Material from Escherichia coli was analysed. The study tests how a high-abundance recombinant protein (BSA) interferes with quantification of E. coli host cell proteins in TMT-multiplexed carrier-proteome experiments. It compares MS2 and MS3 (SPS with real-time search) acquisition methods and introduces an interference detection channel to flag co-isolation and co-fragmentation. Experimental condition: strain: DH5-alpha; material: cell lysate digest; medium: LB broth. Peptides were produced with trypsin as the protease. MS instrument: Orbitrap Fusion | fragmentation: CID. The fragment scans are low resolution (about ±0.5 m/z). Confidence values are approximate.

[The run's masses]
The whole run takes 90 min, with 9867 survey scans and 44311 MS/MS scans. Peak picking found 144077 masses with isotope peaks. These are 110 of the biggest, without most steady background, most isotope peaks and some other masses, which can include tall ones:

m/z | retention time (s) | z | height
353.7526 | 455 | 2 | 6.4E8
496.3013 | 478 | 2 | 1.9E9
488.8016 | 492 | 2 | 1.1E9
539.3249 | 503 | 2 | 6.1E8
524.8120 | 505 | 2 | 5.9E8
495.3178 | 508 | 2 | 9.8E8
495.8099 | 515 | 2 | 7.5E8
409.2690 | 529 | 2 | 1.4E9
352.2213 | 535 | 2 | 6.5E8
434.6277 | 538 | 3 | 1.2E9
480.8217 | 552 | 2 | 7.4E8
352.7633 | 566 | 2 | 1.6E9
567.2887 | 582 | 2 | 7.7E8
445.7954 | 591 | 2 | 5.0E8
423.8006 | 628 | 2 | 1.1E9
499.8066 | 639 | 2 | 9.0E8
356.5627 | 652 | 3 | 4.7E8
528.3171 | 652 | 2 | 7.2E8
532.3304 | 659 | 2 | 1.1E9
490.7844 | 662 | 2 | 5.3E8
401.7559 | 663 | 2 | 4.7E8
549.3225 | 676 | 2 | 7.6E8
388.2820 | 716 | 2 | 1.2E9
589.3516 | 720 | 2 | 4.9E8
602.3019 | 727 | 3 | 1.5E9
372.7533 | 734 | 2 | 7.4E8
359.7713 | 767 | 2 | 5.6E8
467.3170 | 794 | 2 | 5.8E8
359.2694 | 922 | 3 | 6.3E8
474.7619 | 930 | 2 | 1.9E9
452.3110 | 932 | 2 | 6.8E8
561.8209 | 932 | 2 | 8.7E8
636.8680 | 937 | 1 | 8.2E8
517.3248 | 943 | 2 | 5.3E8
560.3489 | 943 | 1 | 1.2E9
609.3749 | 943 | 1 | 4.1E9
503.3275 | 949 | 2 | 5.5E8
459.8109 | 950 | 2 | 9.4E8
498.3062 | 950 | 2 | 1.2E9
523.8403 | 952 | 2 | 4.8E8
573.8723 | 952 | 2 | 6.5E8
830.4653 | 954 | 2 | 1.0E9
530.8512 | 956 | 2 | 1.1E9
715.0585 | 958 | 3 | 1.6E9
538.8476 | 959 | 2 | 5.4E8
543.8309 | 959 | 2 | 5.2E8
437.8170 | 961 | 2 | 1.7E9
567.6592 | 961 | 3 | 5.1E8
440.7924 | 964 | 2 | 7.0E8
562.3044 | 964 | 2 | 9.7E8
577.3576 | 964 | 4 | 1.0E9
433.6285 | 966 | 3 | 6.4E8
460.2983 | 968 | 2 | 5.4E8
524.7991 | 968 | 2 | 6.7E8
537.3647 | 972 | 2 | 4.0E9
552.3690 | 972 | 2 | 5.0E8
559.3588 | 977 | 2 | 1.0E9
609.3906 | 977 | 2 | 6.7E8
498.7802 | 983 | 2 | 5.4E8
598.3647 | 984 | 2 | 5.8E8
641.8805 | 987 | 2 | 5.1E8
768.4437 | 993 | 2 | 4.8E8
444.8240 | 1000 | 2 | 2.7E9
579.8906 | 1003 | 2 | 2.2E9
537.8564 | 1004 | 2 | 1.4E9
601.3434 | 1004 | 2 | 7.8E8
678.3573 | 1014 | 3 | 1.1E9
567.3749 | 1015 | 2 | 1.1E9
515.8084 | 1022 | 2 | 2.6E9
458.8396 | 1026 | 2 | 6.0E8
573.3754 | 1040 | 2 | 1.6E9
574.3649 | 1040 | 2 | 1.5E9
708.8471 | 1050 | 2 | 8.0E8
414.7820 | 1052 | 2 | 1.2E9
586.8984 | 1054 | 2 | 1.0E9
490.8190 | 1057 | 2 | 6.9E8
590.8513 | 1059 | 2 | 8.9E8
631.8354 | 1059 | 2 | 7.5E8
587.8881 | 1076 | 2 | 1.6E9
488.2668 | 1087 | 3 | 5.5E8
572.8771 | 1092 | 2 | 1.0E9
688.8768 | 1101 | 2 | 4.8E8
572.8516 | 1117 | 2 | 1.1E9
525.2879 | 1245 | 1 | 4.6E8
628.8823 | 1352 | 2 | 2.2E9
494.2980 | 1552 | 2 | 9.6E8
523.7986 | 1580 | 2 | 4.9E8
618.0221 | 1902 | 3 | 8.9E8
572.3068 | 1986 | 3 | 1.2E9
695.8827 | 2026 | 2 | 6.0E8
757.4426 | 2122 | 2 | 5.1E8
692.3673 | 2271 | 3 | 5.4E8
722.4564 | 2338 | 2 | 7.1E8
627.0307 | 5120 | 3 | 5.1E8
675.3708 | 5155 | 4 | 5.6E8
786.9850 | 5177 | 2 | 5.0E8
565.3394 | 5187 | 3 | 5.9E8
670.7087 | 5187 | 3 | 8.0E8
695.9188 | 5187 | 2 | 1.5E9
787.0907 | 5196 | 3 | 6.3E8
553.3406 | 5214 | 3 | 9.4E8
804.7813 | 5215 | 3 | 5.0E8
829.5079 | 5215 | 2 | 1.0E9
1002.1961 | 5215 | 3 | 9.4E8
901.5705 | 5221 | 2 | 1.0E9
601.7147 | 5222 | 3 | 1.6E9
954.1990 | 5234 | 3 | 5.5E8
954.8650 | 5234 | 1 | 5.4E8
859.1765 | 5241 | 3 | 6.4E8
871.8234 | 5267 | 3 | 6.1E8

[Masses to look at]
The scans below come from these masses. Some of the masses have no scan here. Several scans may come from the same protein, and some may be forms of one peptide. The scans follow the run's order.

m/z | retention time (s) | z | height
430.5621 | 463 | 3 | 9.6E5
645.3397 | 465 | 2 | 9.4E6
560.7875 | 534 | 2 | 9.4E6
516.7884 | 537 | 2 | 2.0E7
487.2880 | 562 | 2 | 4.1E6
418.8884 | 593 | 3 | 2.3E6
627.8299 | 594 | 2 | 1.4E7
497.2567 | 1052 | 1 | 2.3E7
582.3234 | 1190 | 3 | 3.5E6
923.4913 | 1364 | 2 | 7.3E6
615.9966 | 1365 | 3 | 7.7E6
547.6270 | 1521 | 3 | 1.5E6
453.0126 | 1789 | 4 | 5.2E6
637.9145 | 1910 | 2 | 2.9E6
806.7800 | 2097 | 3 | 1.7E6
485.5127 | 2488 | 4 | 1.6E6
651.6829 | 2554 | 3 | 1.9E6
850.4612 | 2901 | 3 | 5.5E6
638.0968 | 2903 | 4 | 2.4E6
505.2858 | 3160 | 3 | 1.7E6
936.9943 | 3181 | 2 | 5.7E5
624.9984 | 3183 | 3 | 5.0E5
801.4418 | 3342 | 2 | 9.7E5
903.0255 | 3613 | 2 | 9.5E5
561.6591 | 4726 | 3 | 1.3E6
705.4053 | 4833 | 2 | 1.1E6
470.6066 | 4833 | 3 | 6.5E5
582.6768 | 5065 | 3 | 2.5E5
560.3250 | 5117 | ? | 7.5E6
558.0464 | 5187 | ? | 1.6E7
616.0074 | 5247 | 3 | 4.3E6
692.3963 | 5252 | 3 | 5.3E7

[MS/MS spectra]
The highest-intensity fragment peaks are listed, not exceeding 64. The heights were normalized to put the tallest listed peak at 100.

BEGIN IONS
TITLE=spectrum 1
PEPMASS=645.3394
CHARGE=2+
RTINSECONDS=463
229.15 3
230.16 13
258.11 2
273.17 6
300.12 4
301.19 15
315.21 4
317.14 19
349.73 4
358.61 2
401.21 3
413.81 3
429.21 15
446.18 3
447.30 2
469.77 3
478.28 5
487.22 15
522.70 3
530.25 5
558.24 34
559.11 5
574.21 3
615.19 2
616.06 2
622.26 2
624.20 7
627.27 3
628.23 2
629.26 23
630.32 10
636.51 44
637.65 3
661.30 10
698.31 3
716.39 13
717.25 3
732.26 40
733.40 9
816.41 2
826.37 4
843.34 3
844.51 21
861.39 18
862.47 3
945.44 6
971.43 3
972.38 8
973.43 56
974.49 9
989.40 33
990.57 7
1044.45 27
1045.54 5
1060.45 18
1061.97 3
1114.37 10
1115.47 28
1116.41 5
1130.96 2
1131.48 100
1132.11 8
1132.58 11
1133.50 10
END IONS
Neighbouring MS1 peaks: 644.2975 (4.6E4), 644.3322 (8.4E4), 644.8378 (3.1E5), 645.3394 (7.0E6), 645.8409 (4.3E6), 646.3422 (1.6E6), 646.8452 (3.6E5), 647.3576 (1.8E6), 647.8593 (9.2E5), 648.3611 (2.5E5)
Annotated peaks:
317.14 y3
446.18 y4
574.21 y5
661.30 y6
732.26 y7
861.39 y8
989.40 y9
301.19 b1
429.21 b2
558.24 b3
629.26 b4
716.39 b5
844.51 b6
973.43 b7
1044.45 b8
1115.47 b9
229.15 y2-NH3
300.12 y3-NH3
843.34 y8-H2O
971.43 y9-H2O
972.38 y9-NH3
698.31 b5-H2O
826.37 b6-H2O
273.17 a1
401.21 a2
530.25 a3
816.41 a6
945.44 a7
636.51 precursor-H2O^2
559.11 b3 iso1
630.32 b4 iso1
717.25 b5 iso1
733.40 y7 iso1
862.47 y8 iso1
974.49 b7 iso1
990.57 y9 iso1
1045.54 b8 iso1
1116.41 b9 iso1
Best match: (tmt)-AQEASQEAAR 99%

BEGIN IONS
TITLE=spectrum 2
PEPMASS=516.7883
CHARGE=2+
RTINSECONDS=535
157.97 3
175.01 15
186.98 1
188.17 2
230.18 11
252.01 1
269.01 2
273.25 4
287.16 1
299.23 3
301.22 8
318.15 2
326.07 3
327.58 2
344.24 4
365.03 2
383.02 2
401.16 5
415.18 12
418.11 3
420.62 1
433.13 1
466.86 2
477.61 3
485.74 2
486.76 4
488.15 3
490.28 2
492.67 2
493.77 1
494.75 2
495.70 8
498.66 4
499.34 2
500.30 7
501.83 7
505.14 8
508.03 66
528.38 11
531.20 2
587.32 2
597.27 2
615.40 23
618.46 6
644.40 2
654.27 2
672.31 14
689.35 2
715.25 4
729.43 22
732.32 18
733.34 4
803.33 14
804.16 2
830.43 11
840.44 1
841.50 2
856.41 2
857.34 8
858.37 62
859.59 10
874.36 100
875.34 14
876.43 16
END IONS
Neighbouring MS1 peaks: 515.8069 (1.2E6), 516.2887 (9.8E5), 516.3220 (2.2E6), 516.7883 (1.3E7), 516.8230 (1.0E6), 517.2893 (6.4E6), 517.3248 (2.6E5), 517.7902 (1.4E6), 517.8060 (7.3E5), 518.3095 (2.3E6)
Annotated peaks:
175.01 y1
418.11 y4
505.14 y5
618.46 y6
732.32 y7
301.22 b1
415.18 b2
528.38 b3
615.40 b4
672.31 b5
729.43 b6
858.37 b7
157.97 y1-NH3
344.24 y3-NH3
401.16 y4-NH3
488.15 y5-NH3
715.25 y7-NH3
654.27 b5-H2O
841.50 b7-NH3
273.25 a1
500.30 a3
830.43 a7
508.03 precursor-H2O^2
733.34 y7 iso1
Best match: (tmt)-ANLSGGER 99%

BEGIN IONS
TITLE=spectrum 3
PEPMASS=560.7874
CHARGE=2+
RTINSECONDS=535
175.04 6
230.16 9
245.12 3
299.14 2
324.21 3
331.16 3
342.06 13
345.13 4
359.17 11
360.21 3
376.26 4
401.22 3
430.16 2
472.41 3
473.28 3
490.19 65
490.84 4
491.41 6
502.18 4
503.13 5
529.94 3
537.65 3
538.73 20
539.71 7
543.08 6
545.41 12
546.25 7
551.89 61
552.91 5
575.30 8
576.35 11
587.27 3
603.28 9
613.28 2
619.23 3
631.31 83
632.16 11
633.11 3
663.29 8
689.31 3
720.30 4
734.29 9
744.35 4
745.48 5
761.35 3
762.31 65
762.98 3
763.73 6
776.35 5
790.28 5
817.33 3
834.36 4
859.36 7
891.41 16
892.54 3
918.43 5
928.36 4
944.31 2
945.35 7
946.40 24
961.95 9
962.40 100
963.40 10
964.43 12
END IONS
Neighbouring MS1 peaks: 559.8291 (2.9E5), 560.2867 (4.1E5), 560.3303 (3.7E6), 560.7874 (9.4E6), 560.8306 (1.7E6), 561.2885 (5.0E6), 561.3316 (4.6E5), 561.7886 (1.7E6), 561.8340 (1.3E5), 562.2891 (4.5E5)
Annotated peaks:
175.04 y1
359.17 y3
490.19 y4
619.23 y5
720.30 y6
834.36 y7
401.22 b2
502.18 b3
631.31 b4
762.31 b5
859.36 b6
946.40 b7
245.12 y2-NH3
342.06 y3-NH3
817.33 y7-NH3
613.28 b4-H2O
744.35 b5-H2O
928.36 b7-H2O
603.28 a4
734.29 a5
918.43 a7
551.89 precursor-H2O^2
360.21 y3 iso1
632.16 b4 iso1
Best match: (tmt)-GNTEMPSR 99%

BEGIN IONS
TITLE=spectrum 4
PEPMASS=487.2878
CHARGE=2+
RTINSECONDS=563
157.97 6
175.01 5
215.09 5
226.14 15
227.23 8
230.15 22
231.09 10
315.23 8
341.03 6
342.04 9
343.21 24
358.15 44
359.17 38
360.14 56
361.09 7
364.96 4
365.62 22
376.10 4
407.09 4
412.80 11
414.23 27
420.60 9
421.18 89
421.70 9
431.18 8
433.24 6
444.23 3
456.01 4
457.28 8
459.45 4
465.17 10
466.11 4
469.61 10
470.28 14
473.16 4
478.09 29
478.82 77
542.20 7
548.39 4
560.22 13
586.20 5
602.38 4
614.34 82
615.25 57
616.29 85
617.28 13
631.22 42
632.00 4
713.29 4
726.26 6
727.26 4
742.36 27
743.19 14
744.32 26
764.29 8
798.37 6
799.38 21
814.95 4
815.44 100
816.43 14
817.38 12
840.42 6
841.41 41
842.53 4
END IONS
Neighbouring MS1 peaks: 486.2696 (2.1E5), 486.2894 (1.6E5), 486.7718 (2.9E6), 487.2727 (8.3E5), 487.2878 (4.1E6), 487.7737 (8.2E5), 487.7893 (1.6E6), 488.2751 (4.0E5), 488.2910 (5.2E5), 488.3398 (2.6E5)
Annotated peaks:
175.01 y1
360.14 y3
560.22 y5
631.22 y6
343.21 b1
414.23 b2
614.34 b4
742.36 b5
799.38 b6
157.97 y1-NH3
215.09 y2-NH3
342.04 y3-H2O
542.20 y5-H2O
315.23 a1
457.28 a3
478.09 precursor-H2O^2
361.09 y3 iso1
743.19 b5 iso1
Best match: (tmt)-LAAEQGR 45%

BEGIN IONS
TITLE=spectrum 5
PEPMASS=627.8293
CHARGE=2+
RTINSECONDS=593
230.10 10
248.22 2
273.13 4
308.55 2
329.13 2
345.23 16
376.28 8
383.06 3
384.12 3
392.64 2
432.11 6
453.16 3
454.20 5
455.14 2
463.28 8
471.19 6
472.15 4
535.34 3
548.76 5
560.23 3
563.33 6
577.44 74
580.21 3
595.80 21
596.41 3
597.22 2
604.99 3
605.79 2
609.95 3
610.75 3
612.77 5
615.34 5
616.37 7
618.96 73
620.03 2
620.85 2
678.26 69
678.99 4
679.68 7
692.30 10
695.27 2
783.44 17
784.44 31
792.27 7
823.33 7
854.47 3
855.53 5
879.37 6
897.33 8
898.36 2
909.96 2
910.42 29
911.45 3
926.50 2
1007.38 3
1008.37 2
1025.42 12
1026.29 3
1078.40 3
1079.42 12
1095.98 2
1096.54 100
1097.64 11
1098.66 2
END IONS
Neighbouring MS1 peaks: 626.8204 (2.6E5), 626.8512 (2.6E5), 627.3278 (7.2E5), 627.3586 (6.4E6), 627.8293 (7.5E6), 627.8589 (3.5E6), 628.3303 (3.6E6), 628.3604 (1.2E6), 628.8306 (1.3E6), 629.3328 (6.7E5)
Annotated peaks:
376.28 y1
463.28 y2
577.44 y3
692.30 y4
823.33 y5
910.42 y6
345.23 b1
432.11 b2
563.33 b3
678.26 b4
792.27 b5
879.37 b6
560.23 y3-NH3
535.34 a3
618.96 precursor-H2O^2
911.45 y6 iso1
Best match: (tmt)-DSMDNSK(tmt) 99%

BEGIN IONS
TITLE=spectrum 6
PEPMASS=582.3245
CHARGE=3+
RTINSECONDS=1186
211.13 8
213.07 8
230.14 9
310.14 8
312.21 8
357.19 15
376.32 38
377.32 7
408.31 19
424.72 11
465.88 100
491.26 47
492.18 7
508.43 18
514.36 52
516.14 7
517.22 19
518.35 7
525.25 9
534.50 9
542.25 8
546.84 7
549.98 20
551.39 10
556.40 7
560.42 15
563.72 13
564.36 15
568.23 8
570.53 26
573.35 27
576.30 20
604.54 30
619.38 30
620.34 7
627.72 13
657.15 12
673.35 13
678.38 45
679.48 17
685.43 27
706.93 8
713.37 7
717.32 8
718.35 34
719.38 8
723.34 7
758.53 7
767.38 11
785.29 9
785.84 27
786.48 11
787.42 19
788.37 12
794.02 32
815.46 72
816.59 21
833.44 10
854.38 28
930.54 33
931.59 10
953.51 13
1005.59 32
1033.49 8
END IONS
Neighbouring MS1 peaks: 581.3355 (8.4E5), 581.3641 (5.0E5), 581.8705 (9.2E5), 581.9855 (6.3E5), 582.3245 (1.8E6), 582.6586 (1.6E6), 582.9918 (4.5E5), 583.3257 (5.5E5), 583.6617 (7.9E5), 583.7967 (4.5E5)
Annotated peaks:
376.32 y1
491.26 y2
619.38 y3
310.14 y3^2
718.35 y4
833.44 y5
930.54 y6
465.88 y6^2
534.50 y7^2
508.43 b2
678.38 b4
815.46 b5
514.36 b7^2
563.72 b8^2
627.72 b9^2
551.39 a3
408.31 b5^2 or y5-H2O^2
576.30 precursor-H2O^3
492.18 y2 iso1
620.34 y3 iso1
679.48 b4 iso1
719.38 y4 iso1
816.59 b5 iso1
931.59 y6 iso1
Best match: (tmt)-FMAVHPDVQDK(tmt) 99%

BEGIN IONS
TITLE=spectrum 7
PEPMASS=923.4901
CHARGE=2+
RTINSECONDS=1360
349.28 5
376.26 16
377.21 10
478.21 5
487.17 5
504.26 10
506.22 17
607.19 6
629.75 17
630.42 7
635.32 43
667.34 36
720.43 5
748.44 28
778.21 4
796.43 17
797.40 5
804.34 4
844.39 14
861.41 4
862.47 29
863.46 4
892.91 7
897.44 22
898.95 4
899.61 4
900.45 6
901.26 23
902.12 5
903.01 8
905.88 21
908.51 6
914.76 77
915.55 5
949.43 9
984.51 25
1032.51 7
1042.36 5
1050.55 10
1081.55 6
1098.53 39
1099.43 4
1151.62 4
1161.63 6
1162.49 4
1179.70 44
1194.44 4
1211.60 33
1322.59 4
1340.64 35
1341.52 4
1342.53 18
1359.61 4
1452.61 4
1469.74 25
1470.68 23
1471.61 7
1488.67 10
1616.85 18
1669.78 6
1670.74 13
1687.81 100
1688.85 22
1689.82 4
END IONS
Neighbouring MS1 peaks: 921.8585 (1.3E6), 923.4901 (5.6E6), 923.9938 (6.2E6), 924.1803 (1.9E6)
Annotated peaks:
376.26 y1
504.26 y2
667.34 y3
796.43 y4
897.44 y5
984.51 y6
1098.53 y7
1211.60 y8
1340.64 y9
1469.74 y10
377.21 b1
506.22 b2
635.32 b3
748.44 b4
862.47 b5
949.43 b6
1050.55 b7
1179.70 b8
1342.53 b9
1081.55 y7-NH3
1322.59 y9-H2O
844.39 b5-H2O
1032.51 b7-H2O
1161.63 b8-H2O
349.28 a1
478.21 a2
607.19 a3
720.43 a4
1151.62 a8
914.76 precursor-H2O^2
797.40 y4 iso1
863.46 b5 iso1
1099.43 y7 iso1
1341.52 y9 iso1
Best match: (tmt)-FEELNSTEYQK(tmt) 99%

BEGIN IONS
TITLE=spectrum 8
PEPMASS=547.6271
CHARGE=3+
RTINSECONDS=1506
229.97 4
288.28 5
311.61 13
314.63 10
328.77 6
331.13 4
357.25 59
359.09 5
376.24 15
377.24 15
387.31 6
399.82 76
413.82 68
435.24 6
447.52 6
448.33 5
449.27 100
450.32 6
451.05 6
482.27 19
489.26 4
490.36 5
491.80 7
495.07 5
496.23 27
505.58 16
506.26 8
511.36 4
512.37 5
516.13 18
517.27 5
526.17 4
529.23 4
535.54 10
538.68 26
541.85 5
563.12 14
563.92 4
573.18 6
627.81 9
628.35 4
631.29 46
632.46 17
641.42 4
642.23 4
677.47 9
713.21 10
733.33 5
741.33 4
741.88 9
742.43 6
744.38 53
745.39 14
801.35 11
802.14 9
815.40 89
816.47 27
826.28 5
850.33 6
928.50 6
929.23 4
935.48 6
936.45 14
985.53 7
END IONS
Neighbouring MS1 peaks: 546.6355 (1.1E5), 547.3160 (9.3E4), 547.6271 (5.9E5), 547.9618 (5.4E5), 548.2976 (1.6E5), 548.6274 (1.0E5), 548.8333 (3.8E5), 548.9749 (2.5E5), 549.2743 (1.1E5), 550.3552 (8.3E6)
Annotated peaks:
288.28 y2
387.31 y3
516.13 y4
631.29 y5
744.38 y6
815.40 y7
928.50 y8
985.53 y9
573.18 y10^2
359.09 b1
496.23 b2
713.21 b4
357.25 b4^2
826.28 b5
413.82 b5^2
449.27 b6^2
505.58 b7^2
563.12 b8^2
627.81 b9^2
677.47 b10^2
331.13 a1
517.27 y4 iso1
632.46 y5 iso1
745.39 y6 iso1
816.47 y7 iso1
Best match: (tmt)-EHC(cam)GIALDEVLR 99%

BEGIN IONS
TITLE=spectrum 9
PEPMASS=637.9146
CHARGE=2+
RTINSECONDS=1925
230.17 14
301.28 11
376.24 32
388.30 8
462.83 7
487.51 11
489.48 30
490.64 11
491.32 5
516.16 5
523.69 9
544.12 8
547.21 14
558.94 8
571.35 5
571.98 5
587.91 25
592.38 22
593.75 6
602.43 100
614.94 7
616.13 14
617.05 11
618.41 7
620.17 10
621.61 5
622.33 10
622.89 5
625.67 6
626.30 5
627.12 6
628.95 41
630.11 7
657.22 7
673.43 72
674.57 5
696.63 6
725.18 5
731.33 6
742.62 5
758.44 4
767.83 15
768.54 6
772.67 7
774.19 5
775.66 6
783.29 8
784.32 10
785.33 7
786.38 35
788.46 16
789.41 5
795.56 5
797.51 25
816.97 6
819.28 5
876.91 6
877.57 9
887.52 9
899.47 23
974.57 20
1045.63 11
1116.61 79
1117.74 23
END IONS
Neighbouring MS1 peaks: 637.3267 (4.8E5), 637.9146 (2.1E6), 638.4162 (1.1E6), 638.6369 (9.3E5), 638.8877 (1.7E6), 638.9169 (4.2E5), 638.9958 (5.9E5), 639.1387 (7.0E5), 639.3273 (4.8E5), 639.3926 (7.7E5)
Annotated peaks:
376.24 y1
489.48 y2
602.43 y3
673.43 y4
788.46 y5
887.52 y6
974.57 y7
301.28 b1
388.30 b2
786.38 b6
899.47 b7
768.54 b6-H2O
758.44 a6
628.95 precursor-H2O^2
490.64 y2 iso1
674.57 y4 iso1
789.41 y5 iso1
Best match: (tmt)-ASVDAILK(tmt) 99%

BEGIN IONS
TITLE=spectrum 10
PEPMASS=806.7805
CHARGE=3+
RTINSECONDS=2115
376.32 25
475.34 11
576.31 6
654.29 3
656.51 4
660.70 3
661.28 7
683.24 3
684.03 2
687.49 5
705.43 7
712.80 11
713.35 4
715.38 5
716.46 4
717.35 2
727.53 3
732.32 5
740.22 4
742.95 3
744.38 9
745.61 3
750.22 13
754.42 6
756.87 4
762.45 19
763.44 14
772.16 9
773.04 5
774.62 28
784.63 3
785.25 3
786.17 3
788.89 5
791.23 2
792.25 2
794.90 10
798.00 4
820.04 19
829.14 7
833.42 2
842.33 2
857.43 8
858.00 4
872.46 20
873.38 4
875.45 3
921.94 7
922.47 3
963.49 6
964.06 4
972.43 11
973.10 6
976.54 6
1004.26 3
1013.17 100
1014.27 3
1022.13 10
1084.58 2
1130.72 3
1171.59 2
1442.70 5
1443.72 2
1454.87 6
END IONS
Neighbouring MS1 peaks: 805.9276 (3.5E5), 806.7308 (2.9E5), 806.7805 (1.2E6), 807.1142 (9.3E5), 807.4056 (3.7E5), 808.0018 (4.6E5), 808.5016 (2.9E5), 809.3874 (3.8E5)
Annotated peaks:
376.32 y1
475.34 y2
576.31 y3
705.43 y4
762.45 y5
875.45 y6
976.54 y7
744.38 b5
872.46 b6
1084.58 b8
1171.59 b9
1442.70 b12
772.16 b13^2
921.94 b16^2
972.43 b17^2
1022.13 b18^2
687.49 y4-H2O
712.80 b12-H2O^2
820.04 b14-H2O^2
963.49 b17-H2O^2
1013.17 b18-H2O^2
873.38 b6 iso1
1443.72 b12 iso1
Best match: (tmt)-ISGQEQPDSGTITLGETVK(tmt) 99%

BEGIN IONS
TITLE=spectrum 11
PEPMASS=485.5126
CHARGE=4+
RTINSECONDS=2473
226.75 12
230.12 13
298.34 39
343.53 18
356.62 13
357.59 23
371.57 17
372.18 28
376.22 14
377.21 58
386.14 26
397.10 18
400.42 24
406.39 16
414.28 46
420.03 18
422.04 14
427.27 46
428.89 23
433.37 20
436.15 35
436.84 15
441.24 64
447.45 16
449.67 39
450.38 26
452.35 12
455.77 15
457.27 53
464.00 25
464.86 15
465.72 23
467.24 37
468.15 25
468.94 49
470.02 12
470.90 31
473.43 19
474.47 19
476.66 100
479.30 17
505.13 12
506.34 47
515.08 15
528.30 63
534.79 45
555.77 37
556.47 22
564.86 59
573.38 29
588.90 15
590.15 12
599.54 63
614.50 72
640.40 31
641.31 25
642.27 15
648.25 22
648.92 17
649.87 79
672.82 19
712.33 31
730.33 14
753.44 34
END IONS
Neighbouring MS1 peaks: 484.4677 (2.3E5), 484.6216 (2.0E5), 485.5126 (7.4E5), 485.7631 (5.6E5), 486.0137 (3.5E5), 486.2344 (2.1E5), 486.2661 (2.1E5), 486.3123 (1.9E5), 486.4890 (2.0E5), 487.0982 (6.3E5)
Annotated peaks:
427.27 y3
528.30 y4
712.33 y6
406.39 y7^2
455.77 y8^2
506.34 y9^2
534.79 y10^2
599.54 y11^2
672.82 y12^2
730.33 y13^2
298.34 b3^2
564.86 b8^2
614.50 b9^2
649.87 b10^2
452.35 a2
Best match: (tmt)-LHDFEGTVVAITHDR 99%

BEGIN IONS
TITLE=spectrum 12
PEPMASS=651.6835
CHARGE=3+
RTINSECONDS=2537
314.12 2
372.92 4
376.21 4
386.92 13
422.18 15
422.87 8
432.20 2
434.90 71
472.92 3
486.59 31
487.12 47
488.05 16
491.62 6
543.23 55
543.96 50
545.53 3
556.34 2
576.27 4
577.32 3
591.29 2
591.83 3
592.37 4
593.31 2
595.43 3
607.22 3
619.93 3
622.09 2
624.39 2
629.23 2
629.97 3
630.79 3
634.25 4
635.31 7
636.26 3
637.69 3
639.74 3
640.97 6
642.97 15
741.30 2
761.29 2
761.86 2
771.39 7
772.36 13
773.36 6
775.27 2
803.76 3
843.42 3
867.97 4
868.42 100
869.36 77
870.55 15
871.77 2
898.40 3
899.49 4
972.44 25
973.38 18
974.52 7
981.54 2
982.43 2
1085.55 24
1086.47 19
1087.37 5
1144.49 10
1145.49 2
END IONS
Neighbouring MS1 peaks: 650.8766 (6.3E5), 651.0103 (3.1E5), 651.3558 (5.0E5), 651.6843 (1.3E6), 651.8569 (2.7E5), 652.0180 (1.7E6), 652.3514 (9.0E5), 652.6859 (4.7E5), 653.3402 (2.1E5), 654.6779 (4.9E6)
Annotated peaks:
432.20 y3
771.39 y6
868.42 y7
434.90 y7^2
981.54 y8
591.29 y10^2
576.27 b3
772.36 b5
386.92 b5^2
843.42 b6
422.18 b6^2
972.44 b7
487.12 b7^2
1085.55 b8
543.23 b8^2
773.36 b5 iso1
973.38 b7 iso1
1086.47 b8 iso1
Best match: (tmt)-SVC(cam)PVAELPPEIEQR 99%

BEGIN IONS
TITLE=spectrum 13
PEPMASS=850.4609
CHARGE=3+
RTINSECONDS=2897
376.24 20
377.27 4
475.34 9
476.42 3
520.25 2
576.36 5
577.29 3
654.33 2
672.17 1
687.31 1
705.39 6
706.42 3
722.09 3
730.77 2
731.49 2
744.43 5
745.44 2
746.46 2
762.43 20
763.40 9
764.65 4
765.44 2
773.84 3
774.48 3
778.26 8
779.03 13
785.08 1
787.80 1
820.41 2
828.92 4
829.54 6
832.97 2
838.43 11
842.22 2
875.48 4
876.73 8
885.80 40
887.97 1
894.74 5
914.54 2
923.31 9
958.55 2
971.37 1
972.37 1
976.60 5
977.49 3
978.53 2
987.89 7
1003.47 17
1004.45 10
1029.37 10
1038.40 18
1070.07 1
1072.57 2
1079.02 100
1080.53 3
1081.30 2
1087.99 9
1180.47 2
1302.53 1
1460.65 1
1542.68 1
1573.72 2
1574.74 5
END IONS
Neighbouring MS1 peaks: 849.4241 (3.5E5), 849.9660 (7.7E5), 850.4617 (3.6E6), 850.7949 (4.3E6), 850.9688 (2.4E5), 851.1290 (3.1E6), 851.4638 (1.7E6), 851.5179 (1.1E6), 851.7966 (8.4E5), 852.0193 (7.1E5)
Relative to scan 10, this peptide measures about 131.04 Da heavier. Recurring here: that scan's y1, y2, y3, y4, y5 and y7. Shifted by that mass, divided by the ion's charge: scan 10's b6 to 1003.47 (b7 here), b12 to 1573.72 (b13 here), b18^2 to 1087.99 (b19^2 here).
Annotated peaks:
376.24 y1
475.34 y2
576.36 y3
705.39 y4
762.43 y5
976.60 y7
773.84 y13^2
1003.47 b7
1460.65 b12
1573.72 b13
923.31 b16^2
1087.99 b19^2
744.43 y5-H2O
778.26 b13-H2O^2
885.80 b15-H2O^2
1079.02 b19-H2O^2
1038.40 y18^2 or b18^2
377.27 y1 iso1
476.42 y2 iso1
577.29 y3 iso1
706.42 y4 iso1
763.40 y5 iso1
977.49 y7 iso1
1004.45 b7 iso1
Best match: (tmt)-MISGQEQPDSGTITLGETVK(tmt) 99%

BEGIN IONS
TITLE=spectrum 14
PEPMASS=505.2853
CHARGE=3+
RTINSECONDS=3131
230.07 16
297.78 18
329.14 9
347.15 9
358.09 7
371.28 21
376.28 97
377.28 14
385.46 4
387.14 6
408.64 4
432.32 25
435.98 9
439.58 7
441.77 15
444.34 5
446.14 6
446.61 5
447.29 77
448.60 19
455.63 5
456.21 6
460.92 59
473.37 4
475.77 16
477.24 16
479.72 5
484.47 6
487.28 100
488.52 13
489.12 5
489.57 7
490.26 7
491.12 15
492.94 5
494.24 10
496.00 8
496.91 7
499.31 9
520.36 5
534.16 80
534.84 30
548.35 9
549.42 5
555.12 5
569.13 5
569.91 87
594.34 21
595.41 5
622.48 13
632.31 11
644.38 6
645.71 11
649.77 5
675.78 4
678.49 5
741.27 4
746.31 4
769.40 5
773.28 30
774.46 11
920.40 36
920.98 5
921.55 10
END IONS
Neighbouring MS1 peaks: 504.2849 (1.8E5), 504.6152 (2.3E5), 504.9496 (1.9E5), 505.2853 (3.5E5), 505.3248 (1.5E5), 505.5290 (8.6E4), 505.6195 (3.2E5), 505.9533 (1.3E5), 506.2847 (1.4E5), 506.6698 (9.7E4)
Annotated peaks:
376.28 y1
447.29 y2
594.34 y3
297.78 y3^2
371.28 y4^2
435.98 y5^2
644.38 b4
773.28 b5
387.14 b5^2
920.40 b6
460.92 b6^2
534.16 b7^2
569.91 b8^2
456.21 b2-H2O
446.14 a2
499.31 precursor-H2O^3
377.28 y1 iso1
595.41 y3 iso1
774.46 b5 iso1
Best match: (tmt)-EDAVEFFAK(tmt) 99%

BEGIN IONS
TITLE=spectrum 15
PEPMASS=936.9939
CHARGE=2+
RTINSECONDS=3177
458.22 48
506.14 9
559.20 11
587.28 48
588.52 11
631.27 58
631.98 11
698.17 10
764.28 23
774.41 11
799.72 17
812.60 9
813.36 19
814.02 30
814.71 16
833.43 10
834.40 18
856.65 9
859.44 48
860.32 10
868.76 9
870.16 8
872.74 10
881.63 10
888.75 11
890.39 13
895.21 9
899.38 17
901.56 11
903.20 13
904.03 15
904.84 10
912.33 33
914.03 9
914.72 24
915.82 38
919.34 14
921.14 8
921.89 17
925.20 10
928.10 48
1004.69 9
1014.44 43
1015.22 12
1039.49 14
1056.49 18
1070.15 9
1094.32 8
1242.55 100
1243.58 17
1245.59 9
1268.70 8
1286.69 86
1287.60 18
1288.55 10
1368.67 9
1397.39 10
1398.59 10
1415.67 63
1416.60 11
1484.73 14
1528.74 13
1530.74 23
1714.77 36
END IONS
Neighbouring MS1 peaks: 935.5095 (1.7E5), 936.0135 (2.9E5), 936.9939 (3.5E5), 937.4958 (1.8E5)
Annotated peaks:
631.27 y5
859.44 y7
1286.69 y11
1415.67 y12
1530.74 y13
458.22 b2
587.28 b3
899.38 b6
1014.44 b7
1242.55 b9
1484.73 b11
1268.70 y11-H2O
559.20 a3
928.10 precursor-H2O^2
860.32 y7 iso1
1243.58 b9 iso1
1287.60 y11 iso1
1416.60 y12 iso1
Best match: (tmt)-LDEPTNDLDIETLR 99%

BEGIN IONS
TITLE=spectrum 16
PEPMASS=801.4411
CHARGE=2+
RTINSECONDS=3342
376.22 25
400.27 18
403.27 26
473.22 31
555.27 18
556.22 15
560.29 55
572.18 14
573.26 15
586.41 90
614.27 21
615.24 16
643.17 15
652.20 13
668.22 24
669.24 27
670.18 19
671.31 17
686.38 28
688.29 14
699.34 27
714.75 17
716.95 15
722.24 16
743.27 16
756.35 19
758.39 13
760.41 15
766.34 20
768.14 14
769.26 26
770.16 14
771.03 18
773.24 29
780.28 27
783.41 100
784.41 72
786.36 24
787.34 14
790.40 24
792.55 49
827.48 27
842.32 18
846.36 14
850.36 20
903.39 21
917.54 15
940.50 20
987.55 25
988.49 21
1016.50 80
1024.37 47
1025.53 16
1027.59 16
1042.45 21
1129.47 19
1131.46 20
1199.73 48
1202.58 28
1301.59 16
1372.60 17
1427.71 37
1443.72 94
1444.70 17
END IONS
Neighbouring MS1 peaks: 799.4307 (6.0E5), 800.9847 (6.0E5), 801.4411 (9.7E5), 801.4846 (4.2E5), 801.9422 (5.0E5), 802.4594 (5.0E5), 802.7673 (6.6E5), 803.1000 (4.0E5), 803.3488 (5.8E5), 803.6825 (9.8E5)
Annotated peaks:
403.27 y3
846.36 y8
903.39 y9
1016.50 y10
1131.46 y11
1202.58 y12
1301.59 y13
400.27 b2
586.41 b4
699.34 b5
756.35 b6
827.48 b7
940.50 b8
1027.59 b9
1199.73 b11
1427.71 b13
758.39 y7-NH3
792.55 precursor-H2O^2
Best match: (tmt)-AVADLGALSGDLDR 99%

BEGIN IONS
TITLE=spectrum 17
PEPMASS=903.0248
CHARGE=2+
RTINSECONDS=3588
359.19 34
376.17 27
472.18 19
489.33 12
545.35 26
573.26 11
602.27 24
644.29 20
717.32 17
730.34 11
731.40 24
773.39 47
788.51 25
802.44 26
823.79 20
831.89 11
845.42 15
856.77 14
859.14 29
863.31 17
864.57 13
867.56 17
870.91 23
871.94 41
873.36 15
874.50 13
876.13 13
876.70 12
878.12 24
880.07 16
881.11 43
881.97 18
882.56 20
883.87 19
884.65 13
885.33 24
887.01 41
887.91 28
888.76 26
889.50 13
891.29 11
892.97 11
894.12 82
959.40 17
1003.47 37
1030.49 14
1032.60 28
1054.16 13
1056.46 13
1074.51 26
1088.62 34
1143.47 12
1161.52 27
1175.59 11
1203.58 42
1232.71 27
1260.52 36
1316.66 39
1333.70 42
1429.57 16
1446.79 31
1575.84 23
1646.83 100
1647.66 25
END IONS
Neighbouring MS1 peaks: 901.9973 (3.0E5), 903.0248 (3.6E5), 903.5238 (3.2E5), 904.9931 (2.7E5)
Annotated peaks:
376.17 y1
489.33 y2
602.27 y3
731.40 y4
802.44 y5
1032.60 y7
1161.52 y8
1232.71 y9
1333.70 y10
1446.79 y11
359.19 b1
472.18 b2
573.26 b3
644.29 b4
773.39 b5
1003.47 b7
1074.51 b8
1203.58 b9
1316.66 b10
1056.46 b8-H2O
545.35 a3
1175.59 a9
894.12 precursor-H2O^2
Best match: (tmt)-EITAEETAELLK(tmt) 99%

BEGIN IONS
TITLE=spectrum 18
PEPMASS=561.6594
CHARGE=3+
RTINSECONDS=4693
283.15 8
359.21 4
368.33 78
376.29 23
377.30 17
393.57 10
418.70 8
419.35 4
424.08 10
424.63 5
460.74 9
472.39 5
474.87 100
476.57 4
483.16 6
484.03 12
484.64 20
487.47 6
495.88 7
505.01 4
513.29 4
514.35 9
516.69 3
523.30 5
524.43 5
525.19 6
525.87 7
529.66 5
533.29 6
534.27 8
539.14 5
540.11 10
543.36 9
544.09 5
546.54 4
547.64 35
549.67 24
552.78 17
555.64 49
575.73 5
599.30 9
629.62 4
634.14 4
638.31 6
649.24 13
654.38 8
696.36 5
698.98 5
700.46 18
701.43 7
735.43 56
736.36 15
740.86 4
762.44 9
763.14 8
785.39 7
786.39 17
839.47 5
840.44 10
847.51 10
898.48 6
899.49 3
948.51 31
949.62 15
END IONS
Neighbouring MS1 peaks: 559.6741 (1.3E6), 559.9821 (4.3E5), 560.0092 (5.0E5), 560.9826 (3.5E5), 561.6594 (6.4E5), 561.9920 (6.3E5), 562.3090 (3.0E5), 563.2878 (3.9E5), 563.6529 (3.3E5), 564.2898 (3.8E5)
Annotated peaks:
376.29 y1
638.31 y3
735.43 y4
368.33 y4^2
418.70 y5^2
700.46 b5
847.51 b6
948.51 b7
474.87 b7^2
654.38 b10^2
514.35 b8-H2O^2
555.64 precursor-H2O^3
701.43 b5 iso1
736.36 y4 iso1
949.62 b7 iso1
Best match: (tmt)-ANLTAFTPDFK(tmt) 99%

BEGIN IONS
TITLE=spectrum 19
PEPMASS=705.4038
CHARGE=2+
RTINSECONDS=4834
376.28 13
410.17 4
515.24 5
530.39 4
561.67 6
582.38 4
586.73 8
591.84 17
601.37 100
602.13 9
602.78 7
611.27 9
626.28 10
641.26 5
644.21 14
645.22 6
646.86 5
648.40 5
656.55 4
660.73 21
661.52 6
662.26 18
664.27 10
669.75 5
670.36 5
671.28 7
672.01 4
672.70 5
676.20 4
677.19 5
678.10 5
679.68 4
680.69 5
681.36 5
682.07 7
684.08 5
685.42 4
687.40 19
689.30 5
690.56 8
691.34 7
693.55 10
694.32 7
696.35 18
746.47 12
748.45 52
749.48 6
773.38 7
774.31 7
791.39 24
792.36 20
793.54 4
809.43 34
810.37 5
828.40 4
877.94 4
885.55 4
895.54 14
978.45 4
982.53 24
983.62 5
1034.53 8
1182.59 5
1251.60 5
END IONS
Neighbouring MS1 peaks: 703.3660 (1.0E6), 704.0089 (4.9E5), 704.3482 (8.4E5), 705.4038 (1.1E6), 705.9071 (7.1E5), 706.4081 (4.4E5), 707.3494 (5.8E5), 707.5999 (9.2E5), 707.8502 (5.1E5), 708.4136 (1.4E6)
Annotated peaks:
376.28 y1
601.37 y4
748.45 y5
895.54 y6
982.53 y7
1182.59 y9
591.84 y9^2
648.40 y10^2
515.24 b5
662.26 b6
809.43 b7
1034.53 b10
410.17 b4-H2O
791.39 b7-H2O
696.35 precursor-H2O^2
749.48 y5 iso1
810.37 b7 iso1
983.62 y7 iso1
Best match: NISLSFFPGAK(tmt) 99%

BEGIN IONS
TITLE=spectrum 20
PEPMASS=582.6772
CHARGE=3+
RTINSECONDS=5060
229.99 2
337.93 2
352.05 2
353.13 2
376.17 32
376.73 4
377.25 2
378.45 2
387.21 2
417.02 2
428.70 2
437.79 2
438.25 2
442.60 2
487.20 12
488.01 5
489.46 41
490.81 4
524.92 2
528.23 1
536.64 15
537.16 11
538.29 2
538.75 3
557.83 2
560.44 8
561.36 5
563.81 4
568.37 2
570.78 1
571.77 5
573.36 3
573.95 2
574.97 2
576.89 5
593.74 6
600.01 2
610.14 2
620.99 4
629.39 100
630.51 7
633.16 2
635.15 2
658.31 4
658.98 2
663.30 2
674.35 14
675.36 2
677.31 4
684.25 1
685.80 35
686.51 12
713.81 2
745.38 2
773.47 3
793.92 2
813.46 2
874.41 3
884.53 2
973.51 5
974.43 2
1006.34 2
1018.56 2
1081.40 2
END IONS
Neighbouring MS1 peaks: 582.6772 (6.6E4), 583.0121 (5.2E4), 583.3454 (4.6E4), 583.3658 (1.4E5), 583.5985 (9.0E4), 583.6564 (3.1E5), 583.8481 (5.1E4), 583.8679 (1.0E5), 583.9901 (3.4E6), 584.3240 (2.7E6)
Annotated peaks:
376.17 y1
489.46 y2
560.44 y3
674.35 y4
773.47 y5
658.31 b4
874.41 b6
973.51 b7
487.20 b7^2
536.64 b8^2
593.74 b9^2
629.39 b10^2
685.80 b11^2
675.36 y4 iso1
974.43 b7 iso1
Best match: (tmt)-EEAVSEVVNALK(tmt) 99%

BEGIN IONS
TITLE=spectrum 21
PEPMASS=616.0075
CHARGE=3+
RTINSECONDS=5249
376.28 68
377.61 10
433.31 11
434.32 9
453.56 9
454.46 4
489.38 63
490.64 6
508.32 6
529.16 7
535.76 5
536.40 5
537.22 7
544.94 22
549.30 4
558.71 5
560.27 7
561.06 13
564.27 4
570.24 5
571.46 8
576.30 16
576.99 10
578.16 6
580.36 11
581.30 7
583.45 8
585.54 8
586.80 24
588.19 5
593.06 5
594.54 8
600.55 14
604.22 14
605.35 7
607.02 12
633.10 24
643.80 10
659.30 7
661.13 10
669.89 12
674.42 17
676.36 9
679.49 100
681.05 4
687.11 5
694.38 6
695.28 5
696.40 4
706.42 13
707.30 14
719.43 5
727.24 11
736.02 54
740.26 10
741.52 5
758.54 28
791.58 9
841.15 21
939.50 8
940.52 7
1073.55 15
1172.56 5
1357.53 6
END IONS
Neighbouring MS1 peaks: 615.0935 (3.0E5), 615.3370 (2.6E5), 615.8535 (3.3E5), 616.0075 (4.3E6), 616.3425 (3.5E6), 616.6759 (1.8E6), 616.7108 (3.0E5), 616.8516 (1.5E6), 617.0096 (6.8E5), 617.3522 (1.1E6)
Against scan 20, this peptide measures about 99.99 Da heavier. Recurring here: that scan's y1, y2 and y4. Shifted by that mass, divided by the ion's charge: scan 20's b7 to 1073.55 (b10 here), b7^2 to 537.22 (b10^2 here), b8^2 to 586.80 (b11^2 here), b9^2 to 643.80 (b12^2 here), b10^2 to 679.49 (b13^2 here).
Annotated peaks:
376.28 y1
489.38 y2
674.42 y4
544.94 y8^2
594.54 y9^2
694.38 y11^2
588.19 b5
659.30 b6
1073.55 b10
537.22 b10^2
1172.56 b11
586.80 b11^2
643.80 b12^2
1357.53 b13
679.49 b13^2
736.02 b14^2
570.24 b5-H2O
Best match: ESIEEAVSEVVNALK(tmt) 99%

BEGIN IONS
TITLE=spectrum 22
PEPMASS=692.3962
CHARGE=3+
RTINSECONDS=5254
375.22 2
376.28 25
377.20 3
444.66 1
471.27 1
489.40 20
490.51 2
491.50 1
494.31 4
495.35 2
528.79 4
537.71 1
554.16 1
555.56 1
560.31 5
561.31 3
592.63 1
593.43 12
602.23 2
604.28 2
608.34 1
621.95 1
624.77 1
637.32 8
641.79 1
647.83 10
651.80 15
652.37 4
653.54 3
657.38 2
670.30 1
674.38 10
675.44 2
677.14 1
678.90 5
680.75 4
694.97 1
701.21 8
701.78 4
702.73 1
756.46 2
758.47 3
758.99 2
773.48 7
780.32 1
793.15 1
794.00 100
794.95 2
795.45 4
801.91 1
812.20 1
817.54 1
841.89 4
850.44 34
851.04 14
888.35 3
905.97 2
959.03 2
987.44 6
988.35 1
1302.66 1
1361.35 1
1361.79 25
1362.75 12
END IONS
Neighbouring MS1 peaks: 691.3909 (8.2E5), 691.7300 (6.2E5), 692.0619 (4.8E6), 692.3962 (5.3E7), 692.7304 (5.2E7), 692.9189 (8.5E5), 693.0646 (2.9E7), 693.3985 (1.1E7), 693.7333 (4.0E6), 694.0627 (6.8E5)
Against scan 21, the neutral mass is about 229.17 Da heavier. Shared peaks include scan 21's y1, y2 and y4. Moved by the same mass, divided by the ion's charge: that scan's b6 to 888.35, b10 to 1302.66, b10^2 to 651.80, b11^2 to 701.21, b12^2 to 758.47.
Annotated peaks:
376.28 y1
489.40 y2
560.31 y3
674.38 y4
773.48 y5
888.35 b6
987.44 b7
494.31 b7^2
1302.66 b10
651.80 b10^2
701.21 b11^2
758.47 b12^2
794.00 b13^2
850.44 b14^2
657.38 y4-NH3
528.79 b8-H2O^2
593.43 b9-H2O^2
377.20 y1 iso1
490.51 y2 iso1
675.44 y4 iso1
988.35 b7 iso1
Best match: (tmt)-ESIEEAVSEVVNALK(tmt) 99%

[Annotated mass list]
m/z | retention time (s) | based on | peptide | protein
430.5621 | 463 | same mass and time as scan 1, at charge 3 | (tmt)-AQEASQEAAR | ettA
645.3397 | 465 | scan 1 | (tmt)-AQEASQEAAR | ettA
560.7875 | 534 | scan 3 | (tmt)-GNTEMPSR | ettA
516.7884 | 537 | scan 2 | (tmt)-ANLSGGER | ettA
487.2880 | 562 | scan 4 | (tmt)-LAAEQGR (only a guess) | ettA, if the peptide is right
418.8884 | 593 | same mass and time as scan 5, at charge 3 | (tmt)-DSMDNSK(tmt) | ettA
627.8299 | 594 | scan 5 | (tmt)-DSMDNSK(tmt) | ettA
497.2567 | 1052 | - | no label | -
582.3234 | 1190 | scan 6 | (tmt)-FMAVHPDVQDK(tmt) | fabY
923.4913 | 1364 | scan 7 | (tmt)-FEELNSTEYQK(tmt) | ettA
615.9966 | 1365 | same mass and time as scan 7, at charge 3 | (tmt)-FEELNSTEYQK(tmt) | ettA
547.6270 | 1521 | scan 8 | (tmt)-EHC(cam)GIALDEVLR | nagA
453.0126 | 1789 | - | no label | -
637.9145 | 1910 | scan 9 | (tmt)-ASVDAILK(tmt) | pntB
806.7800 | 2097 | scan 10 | (tmt)-ISGQEQPDSGTITLGETVK(tmt) | ettA
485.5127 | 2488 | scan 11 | (tmt)-LHDFEGTVVAITHDR | ettA
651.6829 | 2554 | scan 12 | (tmt)-SVC(cam)PVAELPPEIEQR | nagA
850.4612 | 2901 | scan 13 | (tmt)-MISGQEQPDSGTITLGETVK(tmt) | ettA
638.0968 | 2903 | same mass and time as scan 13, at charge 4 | (tmt)-MISGQEQPDSGTITLGETVK(tmt) | ettA
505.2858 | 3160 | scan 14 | (tmt)-EDAVEFFAK(tmt) | fabY
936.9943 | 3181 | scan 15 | (tmt)-LDEPTNDLDIETLR | ettA
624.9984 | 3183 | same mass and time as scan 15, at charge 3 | (tmt)-LDEPTNDLDIETLR | ettA
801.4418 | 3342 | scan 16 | (tmt)-AVADLGALSGDLDR | fabY
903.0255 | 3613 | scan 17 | (tmt)-EITAEETAELLK(tmt) | pntB
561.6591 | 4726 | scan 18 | (tmt)-ANLTAFTPDFK(tmt) | nagA
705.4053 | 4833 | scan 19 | NISLSFFPGAK(tmt) | ettA
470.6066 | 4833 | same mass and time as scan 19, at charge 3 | NISLSFFPGAK(tmt) | ettA
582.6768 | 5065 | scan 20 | (tmt)-EEAVSEVVNALK(tmt) | ettA
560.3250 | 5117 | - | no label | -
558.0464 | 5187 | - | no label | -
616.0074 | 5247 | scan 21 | ESIEEAVSEVVNALK(tmt) | ettA
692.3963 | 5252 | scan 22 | (tmt)-ESIEEAVSEVVNALK(tmt) | ettA

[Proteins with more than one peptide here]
- Scans 1, 2, 3, 5, 7, 10, 11, 13, 15, 19, 20, 21 and 22: 12 peptides of Energy-dependent translational throttle protein EttA (ettA, P0A9W4). These scans cover residues 24-34, 88-102, 161-168, 205-219, 256-265, 294-304, 368-387, 396-402, 418-425 and 468-481 of its 555 residues. Scan 4 may belong here too.
- Scans 6, 14 and 16: 3 peptides of Probable acyltransferase FabY (fabY, P0ADQ4). These scans cover residues 89-99, 127-135 and 268-281 of its 329 residues.
- Scans 8, 12 and 18: 3 peptides of N-acetylglucosamine-6-phosphate deacetylase (nagA, P0AF19). These scans cover residues 30-44, 322-333 and 358-368 of its 382 residues.
- Scans 9 and 17: 2 peptides of NAD(P) transhydrogenase subunit beta (pntB, P0AB69). These scans cover residues 293-304 and 453-460 of its 462 residues.